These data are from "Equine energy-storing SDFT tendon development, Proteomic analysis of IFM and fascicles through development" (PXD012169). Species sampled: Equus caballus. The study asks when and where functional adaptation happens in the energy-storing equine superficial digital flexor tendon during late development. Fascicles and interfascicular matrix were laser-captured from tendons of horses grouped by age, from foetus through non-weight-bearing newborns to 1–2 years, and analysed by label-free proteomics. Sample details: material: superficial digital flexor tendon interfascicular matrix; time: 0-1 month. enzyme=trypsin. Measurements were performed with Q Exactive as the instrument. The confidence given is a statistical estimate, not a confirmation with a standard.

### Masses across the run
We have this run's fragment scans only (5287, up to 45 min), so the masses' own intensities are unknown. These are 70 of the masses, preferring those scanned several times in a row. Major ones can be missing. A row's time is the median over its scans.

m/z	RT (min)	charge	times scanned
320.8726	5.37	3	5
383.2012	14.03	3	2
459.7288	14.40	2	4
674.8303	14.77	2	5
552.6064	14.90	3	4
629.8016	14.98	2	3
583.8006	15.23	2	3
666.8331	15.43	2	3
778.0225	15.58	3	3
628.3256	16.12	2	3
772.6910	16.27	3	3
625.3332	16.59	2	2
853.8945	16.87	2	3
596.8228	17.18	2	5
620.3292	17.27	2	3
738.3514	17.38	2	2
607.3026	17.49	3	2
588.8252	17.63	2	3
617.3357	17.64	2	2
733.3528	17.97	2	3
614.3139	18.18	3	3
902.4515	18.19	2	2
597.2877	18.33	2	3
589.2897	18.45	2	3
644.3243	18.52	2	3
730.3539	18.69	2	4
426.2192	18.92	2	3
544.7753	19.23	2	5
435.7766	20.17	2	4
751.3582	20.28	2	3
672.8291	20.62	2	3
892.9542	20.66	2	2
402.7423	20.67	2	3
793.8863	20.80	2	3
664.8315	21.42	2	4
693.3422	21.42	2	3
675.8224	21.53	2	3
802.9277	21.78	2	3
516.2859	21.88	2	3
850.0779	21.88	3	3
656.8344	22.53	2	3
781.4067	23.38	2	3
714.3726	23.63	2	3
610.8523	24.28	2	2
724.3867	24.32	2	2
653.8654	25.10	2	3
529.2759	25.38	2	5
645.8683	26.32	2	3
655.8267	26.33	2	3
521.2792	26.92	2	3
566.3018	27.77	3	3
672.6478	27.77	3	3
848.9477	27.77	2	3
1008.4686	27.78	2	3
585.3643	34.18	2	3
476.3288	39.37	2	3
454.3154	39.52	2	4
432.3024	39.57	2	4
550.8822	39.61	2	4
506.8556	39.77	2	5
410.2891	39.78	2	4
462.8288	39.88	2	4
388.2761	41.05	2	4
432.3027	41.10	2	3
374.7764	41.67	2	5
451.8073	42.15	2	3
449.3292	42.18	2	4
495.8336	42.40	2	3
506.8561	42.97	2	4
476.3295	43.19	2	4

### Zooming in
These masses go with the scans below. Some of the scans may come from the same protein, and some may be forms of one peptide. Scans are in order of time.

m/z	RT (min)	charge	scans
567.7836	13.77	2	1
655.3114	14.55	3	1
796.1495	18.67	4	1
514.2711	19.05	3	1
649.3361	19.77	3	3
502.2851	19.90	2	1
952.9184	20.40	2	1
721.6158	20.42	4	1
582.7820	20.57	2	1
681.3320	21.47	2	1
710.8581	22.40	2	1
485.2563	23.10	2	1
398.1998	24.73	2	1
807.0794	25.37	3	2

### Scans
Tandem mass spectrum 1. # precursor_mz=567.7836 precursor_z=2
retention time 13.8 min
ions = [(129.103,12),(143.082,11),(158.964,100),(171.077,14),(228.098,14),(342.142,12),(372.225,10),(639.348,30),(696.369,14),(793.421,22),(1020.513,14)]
Likeliest peptide: GGP[Oxidation]GGPGPP[Oxidation]GPAGK (doubtful)
Protein: Collagen type III alpha 1 chain (COL3A1, A0A9L0T3T3), if the peptide is right
Assignments: y7 = 639.348; y9 = 793.421; b3 = 228.098; y8 = 696.369; GP[Oxidation] internal = 171.077; y12 = 1020.513; y1-H2O = 129.103; b5 = 342.142; GP[Oxidation]-CO internal = 143.082; y4 = 372.225

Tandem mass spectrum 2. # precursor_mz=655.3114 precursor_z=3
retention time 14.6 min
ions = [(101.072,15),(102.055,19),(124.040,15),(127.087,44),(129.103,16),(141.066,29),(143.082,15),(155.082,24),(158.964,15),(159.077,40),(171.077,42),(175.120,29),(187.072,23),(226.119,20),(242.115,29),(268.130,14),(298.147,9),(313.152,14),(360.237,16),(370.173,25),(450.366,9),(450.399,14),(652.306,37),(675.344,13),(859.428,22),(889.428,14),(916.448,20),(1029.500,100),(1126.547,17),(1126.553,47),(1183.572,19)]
Likeliest peptide: GEP[Oxidation]GAAGPQGPP[Oxidation]GPSGEEGKR (doubtful)
Protein: Collagen type I alpha 2 chain (COL1A2, F6RTI8), if the peptide is right
Assignments: y10 = 1029.500; GP-CO internal = 127.087; P[Oxidation]G internal = 171.077; a2 = 159.077; y1 = 175.120; P[Oxidation]GA internal = 242.115; P[Oxidation]GAAG internal = 370.173; GP internal = 155.082; b2 = 187.072; y8 = 859.428; PQ internal = 226.119; y9 = 916.448; y12 = 1183.572; immonium E = 102.055; y11 = 1126.547; y3 = 360.237; immonium Q = 101.072; AA internal = 143.082; P[Oxidation]GAA internal = 313.152; GPP[Oxidation] internal = 268.130; y19(2+) = 889.428; y6 = 675.344

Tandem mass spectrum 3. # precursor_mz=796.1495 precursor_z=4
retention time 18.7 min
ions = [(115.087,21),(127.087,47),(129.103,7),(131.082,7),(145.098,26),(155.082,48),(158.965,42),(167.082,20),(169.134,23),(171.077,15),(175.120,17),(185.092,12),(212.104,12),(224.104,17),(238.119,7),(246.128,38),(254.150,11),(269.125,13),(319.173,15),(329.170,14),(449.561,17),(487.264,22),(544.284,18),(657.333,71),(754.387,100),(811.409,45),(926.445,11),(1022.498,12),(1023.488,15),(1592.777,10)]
Likeliest peptide: no peptide assigned

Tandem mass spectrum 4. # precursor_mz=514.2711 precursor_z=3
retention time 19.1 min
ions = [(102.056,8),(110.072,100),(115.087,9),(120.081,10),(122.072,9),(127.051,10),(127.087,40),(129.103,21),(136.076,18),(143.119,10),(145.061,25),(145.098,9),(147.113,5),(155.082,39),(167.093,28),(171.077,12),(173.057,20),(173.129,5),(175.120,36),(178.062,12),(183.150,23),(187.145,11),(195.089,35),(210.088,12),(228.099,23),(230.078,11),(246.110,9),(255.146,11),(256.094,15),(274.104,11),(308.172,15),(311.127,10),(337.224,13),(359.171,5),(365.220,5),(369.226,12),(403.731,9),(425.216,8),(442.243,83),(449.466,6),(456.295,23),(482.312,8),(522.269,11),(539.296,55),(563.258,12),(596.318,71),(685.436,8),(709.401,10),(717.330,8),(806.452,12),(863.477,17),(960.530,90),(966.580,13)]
Likeliest peptide: DGTLGHPGPIGPP[Oxidation]GPR (leaning)
Protein: Collagen type III alpha 1 chain (COL3A1, A0A9L0T3T3), if the peptide is right
Assignments: immonium H = 110.072; y10 = 960.530; y4 = 442.243; y6 = 596.318; y5 = 539.296; PG-CO internal = 127.087; PG internal = 155.082; y1 = 175.120; GH internal = 195.089; GH-CO internal = 167.093; a2 = 145.061; b2 = 173.057; y9 = 863.477; LGH internal = 308.172; b3-H2O = 256.094; b6-H2O = 563.258; P[Oxidation]G internal = 171.077; y8 = 806.452; y2-NH3 = 255.146; y5-NH3 = 522.269; b3 = 274.104; y7 = 709.401; a3 = 246.110; y8(2+) = 403.731; y4-NH3 = 425.216; b8-H2O = 717.330; b8-H2O(2+) = 359.171; PGPI internal = 365.220

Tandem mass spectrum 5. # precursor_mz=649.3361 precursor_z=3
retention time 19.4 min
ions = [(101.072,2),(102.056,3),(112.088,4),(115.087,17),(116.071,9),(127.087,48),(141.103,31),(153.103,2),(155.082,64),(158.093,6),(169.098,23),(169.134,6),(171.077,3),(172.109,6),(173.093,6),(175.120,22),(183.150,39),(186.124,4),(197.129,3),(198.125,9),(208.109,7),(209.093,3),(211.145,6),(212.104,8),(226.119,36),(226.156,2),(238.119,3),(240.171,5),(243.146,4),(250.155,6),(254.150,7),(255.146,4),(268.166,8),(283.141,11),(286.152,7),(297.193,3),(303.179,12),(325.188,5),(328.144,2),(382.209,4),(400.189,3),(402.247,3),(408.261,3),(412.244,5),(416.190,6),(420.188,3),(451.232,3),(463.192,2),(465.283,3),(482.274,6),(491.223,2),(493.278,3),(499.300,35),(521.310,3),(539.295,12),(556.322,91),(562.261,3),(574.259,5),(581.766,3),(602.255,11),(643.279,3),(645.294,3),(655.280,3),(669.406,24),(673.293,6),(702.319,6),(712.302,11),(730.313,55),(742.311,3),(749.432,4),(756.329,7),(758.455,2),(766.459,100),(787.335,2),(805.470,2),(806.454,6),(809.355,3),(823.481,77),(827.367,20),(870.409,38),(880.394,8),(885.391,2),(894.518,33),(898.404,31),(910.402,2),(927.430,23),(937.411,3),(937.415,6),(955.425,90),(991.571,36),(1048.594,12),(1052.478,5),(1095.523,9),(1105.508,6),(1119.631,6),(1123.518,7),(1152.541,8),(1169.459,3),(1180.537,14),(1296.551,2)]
Likeliest peptide: SGDRGEAGPAGPAGPIGPVGAR (confident)
Protein: Collagen type I alpha 1 chain (COL1A1, A0A9L0RB71)
Assignments: y8 = 766.459; y6 = 556.322; b11 = 955.425; y9 = 823.481; GP internal = 155.082; b8 = 730.313; GP-CO internal = 127.087; PI-CO internal = 183.150; a10 = 870.409; y11 = 991.571; AGP internal = 226.119; y5 = 499.300; y10 = 894.518; b10 = 898.404; PA-CO internal = 141.103; y7 = 669.406; PA internal = 169.098; a11 = 927.430; y1 = 175.120; b9 = 827.367; b14 = 1180.537; y3 = 303.179; y12 = 1048.594; y6-NH3 = 539.295; GPAG internal = 283.141; b6 = 602.255; b8-H2O = 712.302; a13 = 1095.523; GPI internal = 268.166; b10-H2O = 880.394; a14 = 1152.541; b13 = 1123.518; y3-NH3 = 286.152; GPV internal = 254.150; y13 = 1119.631; b7 = 673.293; a8 = 702.319; y5-NH3 = 482.274; PI internal = 211.145; b13-H2O = 1105.508; b4 = 416.190; y9-NH3 = 806.454; y5(2+) = 250.155; y1-NH3 = 158.093; PV-CO internal = 169.134; a6 = 574.259; b12 = 1052.478; GPIG internal = 325.188; y9(2+) = 412.244; immonium R-NH3 = 112.088; y8-NH3 = 749.432; y4 = 402.247; PIGPVG internal = 521.310; PAGPAG internal = 451.232; b11-H2O = 937.411; b9-H2O = 809.355; PAGPIG internal = 493.278; b7-H2O = 655.280; a7 = 645.294; b14-H2O(2+) = 581.766; PV internal = 197.129; b13(2+) = 562.261; immonium E = 102.056; b7-H2O(2+) = 328.144

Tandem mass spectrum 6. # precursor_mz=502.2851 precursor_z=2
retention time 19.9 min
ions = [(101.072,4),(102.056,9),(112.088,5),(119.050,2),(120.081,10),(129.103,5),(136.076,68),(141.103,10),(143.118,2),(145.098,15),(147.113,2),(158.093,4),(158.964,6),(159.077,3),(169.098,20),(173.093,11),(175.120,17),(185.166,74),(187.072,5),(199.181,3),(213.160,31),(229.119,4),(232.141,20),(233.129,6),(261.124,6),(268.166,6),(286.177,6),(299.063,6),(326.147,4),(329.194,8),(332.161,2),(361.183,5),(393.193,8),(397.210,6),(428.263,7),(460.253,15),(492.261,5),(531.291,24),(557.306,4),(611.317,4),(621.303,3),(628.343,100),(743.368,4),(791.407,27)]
Likeliest peptide: VIYPAVEGR (confident)
Protein: 5'-nucleotidase (NT5E, A0A3Q2H8Y8)
Assignments: y6 = 628.343; a2 = 185.166; immonium Y = 136.076; b2 = 213.160; y7 = 791.407; y5 = 531.291; y2 = 232.141; PA internal = 169.098; y1 = 175.120; y4 = 460.253; PA-CO internal = 141.103; immonium E = 102.056; PAVE internal = 397.210; PAV internal = 268.166; YP internal = 261.124; YP-CO internal = 233.129; y3 = 361.183; immonium R-NH3 = 112.088; EG internal = 187.072; VE internal = 229.119; y1-NH3 = 158.093; y6-NH3 = 611.317; EG-CO internal = 159.077; YPA internal = 332.161

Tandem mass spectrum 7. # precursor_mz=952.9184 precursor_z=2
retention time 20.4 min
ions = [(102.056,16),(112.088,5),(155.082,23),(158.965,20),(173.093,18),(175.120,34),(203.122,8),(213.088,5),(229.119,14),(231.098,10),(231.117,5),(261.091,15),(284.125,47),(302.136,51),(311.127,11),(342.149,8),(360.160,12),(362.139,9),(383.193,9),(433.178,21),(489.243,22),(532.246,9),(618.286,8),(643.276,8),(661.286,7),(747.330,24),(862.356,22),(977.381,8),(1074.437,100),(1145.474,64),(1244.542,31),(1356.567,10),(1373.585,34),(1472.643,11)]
Likeliest peptide: ATEMVEVAPDDEEGGAER (confident)
Protein: Caveolae associated protein 1 (CAVIN1, F7CS30)
Assignments: y10 = 1074.437; y11 = 1145.474; b3 = 302.136; b3-H2O = 284.125; y13 = 1373.585; y1 = 175.120; y12 = 1244.542; y7 = 747.330; b2-H2O = 155.082; y5 = 489.243; y8 = 862.356; b4 = 433.178; b2 = 173.093; immonium E = 102.056; EM internal = 261.091; VE internal = 229.119; EMV internal = 360.160; y14 = 1472.643; y13-NH3 = 1356.567; TE internal = 231.098; TEM internal = 362.139; b5 = 532.246; VAPD internal = 383.193; MV-CO internal = 203.122; y6 = 618.286; b6-H2O = 643.276; y9 = 977.381; EMV-H2O internal = 342.149; b6 = 661.286; MV internal = 231.117; immonium R-NH3 = 112.088; PD internal = 213.088

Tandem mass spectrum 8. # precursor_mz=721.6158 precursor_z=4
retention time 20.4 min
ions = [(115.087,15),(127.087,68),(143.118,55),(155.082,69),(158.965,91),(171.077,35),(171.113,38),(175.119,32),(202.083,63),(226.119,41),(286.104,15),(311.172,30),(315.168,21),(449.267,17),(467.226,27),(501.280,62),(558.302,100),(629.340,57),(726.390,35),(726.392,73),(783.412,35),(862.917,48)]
Likeliest peptide: GLTGPIGPP[Oxidation]GPAGAP[Oxidation]GDKGETGPSGPAGPTGAR (doubtful)
Protein: Collagen type I alpha 1 chain (COL1A1, A0A9L0RB71), if the peptide is right
Assignments: y6 = 558.302; GP internal = 155.082; GP-CO internal = 127.087; y5 = 501.280; y7 = 629.340; a2 = 143.118; y19(2+) = 862.917; GPA internal = 226.119; b2 = 171.113; P[Oxidation]G internal = 171.077; y8 = 726.390; y9 = 783.412; y1 = 175.119; b4-H2O = 311.172; P[Oxidation]GPAGA internal = 467.226; y7(2+) = 315.168; P[Oxidation]GD internal = 286.104

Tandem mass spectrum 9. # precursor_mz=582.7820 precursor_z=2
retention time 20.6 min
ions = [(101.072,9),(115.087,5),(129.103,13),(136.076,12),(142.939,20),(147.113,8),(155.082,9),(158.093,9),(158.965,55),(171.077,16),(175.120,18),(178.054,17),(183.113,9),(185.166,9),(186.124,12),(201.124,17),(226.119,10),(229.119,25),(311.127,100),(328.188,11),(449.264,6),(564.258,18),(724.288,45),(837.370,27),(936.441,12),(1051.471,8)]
Likeliest peptide: LDVLC[Carbamidomethyl]TQC[Carbamidomethyl]R (confident)
Protein: 5'-nucleotidase (NT5E, A0A3Q2H8Y8)
Assignments: y5 = 724.288; y6 = 837.370; b2 = 229.119; y1 = 175.120; y4 = 564.258; a2 = 201.124; y7 = 936.441; b3 = 328.188; y1-NH3 = 158.093; immonium Q = 101.072; y8 = 1051.471

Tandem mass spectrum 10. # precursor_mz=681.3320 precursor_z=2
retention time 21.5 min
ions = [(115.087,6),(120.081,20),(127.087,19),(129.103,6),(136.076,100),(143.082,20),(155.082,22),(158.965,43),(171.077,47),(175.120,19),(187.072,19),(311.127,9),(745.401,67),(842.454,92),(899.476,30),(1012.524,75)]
Likeliest peptide: EGYP[Oxidation]GPP[Oxidation]GFVGPR (leaning)
Protein: Collagen type IV alpha 2 chain (COL4A2, F6Q0M8), if the peptide is right
Assignments: immonium Y = 136.076; y8 = 842.454; y10 = 1012.524; y7 = 745.401; P[Oxidation]G internal = 171.077; y9 = 899.476; GP internal = 155.082; immonium F = 120.081; P[Oxidation]G-CO internal = 143.082; y1 = 175.120; GP-CO internal = 127.087; b2 = 187.072

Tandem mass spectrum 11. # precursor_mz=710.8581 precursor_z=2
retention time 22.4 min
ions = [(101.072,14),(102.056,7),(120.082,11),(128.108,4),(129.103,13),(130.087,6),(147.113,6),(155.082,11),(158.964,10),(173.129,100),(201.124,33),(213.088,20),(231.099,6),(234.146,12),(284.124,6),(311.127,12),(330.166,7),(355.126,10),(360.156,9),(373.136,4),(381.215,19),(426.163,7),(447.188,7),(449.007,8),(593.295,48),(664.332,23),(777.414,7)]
Likeliest peptide: TVEENALAPDFSK (confident)
Protein: Multimerin-1 (MMRN1, F7A1S2)
Assignments: a2 = 173.129; y5 = 593.295; b2 = 201.124; y6 = 664.332; PD internal = 213.088; y3 = 381.215; y1-H2O = 129.103; y2 = 234.146; immonium F = 120.082; EEN-H2O internal = 355.126; PDF internal = 360.156; immonium E = 102.056; b3 = 330.166; y7 = 777.414; PDFS internal = 447.188; y1 = 147.113; y1-NH3 = 130.087; APD internal = 284.124; EEN internal = 373.136

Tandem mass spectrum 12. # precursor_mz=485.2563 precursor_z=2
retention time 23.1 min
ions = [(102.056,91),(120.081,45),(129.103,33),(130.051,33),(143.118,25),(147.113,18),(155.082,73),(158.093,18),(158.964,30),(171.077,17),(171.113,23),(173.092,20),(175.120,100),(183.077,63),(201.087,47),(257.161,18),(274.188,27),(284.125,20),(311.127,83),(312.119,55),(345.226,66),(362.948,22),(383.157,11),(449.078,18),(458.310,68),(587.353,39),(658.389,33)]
Likeliest peptide: [Gln->pyro-Glu]-QAEAELAVR (confident)
Protein: Plectin (PLEC, A0A9L0RSR0)
Assignments: y1 = 175.120; immonium E = 102.056; a2 = 155.082; y4 = 458.310; y3 = 345.226; b2 = 183.077; b3 = 312.119; AE internal = 201.087; y5 = 587.353; y6 = 658.389; y2 = 274.188; AV-CO internal = 143.118; AV internal = 171.113; AE-CO internal = 173.092; a3 = 284.125; y1-NH3 = 158.093; y2-NH3 = 257.161; b4 = 383.157

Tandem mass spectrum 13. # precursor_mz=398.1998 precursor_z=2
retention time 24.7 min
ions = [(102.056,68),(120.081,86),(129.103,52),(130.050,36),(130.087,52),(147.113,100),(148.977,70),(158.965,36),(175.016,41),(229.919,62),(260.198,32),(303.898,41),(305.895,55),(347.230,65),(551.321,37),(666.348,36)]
Likeliest peptide: [Acetyl]-SDGFSLK (confident)
Protein: Galectin (LGALS3, A0A3Q2GXQ7)
Assignments: y1 = 147.113; immonium F = 120.081; a1 = 102.056; y3 = 347.230; y1-NH3 = 130.087; y1-H2O = 129.103; y5 = 551.321; y6 = 666.348; b1 = 130.050; y2 = 260.198

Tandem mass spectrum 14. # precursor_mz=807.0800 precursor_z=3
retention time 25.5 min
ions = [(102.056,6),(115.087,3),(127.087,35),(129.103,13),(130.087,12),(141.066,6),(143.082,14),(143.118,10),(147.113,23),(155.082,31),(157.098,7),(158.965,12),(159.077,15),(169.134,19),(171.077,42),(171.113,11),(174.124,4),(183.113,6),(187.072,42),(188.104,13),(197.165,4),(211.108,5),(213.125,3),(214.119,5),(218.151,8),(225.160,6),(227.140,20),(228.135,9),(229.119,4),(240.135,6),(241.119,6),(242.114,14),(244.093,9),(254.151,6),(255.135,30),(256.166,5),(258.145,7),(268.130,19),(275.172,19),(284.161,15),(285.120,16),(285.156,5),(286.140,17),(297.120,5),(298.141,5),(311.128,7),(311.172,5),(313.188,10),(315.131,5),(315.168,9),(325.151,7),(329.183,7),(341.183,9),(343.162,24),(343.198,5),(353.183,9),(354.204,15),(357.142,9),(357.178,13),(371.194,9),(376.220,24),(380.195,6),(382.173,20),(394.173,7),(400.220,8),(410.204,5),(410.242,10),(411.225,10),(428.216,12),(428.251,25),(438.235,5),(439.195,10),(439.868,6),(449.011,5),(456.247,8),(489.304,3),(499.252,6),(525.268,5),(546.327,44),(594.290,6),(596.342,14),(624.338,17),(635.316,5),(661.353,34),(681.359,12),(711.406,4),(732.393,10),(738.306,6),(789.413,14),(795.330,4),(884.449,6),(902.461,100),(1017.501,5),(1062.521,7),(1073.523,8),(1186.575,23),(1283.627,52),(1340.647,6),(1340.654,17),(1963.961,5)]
Likeliest peptide: no peptide assigned

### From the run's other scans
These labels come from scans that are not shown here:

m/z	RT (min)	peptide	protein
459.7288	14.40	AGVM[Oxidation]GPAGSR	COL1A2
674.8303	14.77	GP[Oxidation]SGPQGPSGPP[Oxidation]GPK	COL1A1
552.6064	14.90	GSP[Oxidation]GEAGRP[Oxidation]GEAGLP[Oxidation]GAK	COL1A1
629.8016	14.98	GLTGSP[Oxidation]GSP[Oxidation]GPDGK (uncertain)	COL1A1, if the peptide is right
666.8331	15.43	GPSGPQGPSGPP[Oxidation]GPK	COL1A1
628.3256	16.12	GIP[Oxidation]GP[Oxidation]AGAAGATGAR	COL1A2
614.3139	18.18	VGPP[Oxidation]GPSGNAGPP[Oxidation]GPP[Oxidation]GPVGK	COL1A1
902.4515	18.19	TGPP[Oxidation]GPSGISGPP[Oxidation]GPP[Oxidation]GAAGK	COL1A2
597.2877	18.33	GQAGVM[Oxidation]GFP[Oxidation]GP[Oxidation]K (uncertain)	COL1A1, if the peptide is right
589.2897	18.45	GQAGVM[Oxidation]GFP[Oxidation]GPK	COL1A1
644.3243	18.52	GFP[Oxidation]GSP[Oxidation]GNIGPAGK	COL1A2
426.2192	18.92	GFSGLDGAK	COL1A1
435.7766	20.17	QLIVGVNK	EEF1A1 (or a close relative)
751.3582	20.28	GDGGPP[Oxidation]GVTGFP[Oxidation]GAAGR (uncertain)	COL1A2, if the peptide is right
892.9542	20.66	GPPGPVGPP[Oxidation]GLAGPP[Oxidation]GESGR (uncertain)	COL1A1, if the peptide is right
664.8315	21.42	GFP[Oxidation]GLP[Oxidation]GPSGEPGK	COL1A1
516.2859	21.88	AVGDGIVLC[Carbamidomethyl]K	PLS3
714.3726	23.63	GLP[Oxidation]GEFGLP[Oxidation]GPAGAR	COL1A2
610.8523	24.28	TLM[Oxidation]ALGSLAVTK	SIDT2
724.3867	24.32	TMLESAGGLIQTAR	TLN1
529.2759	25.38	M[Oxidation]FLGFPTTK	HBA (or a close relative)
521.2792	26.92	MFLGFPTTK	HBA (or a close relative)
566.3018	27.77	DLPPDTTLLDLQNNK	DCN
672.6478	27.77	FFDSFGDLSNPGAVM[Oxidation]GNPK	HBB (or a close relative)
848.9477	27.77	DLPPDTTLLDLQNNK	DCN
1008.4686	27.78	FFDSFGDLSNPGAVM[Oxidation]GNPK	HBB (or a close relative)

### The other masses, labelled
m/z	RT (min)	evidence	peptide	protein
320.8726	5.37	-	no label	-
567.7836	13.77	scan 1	GGP[Oxidation]GGPGPP[Oxidation]GPAGK (only a guess)	COL3A1, if the peptide is right
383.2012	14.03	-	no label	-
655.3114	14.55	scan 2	GEP[Oxidation]GAAGPQGPP[Oxidation]GPSGEEGKR (only a guess)	COL1A2, if the peptide is right
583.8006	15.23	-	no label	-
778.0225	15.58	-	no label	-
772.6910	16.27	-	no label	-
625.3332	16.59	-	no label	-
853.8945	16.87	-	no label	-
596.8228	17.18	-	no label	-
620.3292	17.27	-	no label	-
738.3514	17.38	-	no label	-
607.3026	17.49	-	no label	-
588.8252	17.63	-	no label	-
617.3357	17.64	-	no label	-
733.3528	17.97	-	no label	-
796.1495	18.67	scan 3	no label	-
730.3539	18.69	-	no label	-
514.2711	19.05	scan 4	DGTLGHPGPIGPP[Oxidation]GPR (uncertain)	COL3A1, if the peptide is right
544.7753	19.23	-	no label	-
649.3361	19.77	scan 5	SGDRGEAGPAGPAGPIGPVGAR	COL1A1
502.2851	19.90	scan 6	VIYPAVEGR	NT5E
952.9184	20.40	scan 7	ATEMVEVAPDDEEGGAER	CAVIN1
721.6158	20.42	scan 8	GLTGPIGPP[Oxidation]GPAGAP[Oxidation]GDKGETGPSGPAGPTGAR (only a guess)	COL1A1, if the peptide is right
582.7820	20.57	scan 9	LDVLC[Carbamidomethyl]TQC[Carbamidomethyl]R	NT5E
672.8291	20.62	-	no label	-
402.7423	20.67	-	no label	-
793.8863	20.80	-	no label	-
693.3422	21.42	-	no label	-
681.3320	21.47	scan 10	EGYP[Oxidation]GPP[Oxidation]GFVGPR (uncertain)	COL4A2, if the peptide is right
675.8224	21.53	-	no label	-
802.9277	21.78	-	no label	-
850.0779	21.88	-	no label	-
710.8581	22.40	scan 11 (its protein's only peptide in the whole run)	TVEENALAPDFSK	MMRN1 (rests on one peptide)
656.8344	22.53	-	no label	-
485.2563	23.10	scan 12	[Gln->pyro-Glu]-QAEAELAVR	PLEC
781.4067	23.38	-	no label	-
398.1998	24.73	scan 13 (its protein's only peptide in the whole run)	[Acetyl]-SDGFSLK	LGALS3 (rests on one peptide)
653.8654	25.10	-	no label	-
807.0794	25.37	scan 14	no label	-
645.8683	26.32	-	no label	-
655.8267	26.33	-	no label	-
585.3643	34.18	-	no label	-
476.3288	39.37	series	likely an ethoxylated polymer, one of a series 44.026 Da apart in neutral mass	-
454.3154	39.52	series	likely an ethoxylated polymer, one of a series 44.026 Da apart in neutral mass	-
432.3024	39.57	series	likely an ethoxylated polymer, one of a series 44.026 Da apart in neutral mass	-
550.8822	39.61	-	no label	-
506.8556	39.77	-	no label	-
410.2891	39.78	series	likely an ethoxylated polymer, one of a series 44.026 Da apart in neutral mass	-
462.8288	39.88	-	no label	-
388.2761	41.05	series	likely an ethoxylated polymer, one of a series 44.026 Da apart in neutral mass	-
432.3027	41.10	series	likely an ethoxylated polymer, one of a series 44.026 Da apart in neutral mass	-
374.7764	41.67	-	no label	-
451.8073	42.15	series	likely an ethoxylated polymer, one of a series 44.026 Da apart in neutral mass	-
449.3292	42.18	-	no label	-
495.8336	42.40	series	likely an ethoxylated polymer, one of a series 44.026 Da apart in neutral mass	-
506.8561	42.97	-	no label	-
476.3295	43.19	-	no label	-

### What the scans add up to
- Scans 6 and 9: 2 peptides of 5'-nucleotidase (NT5E, A0A3Q2H8Y8). These scans cover residues 642-650 and 707-715 of its 744 residues.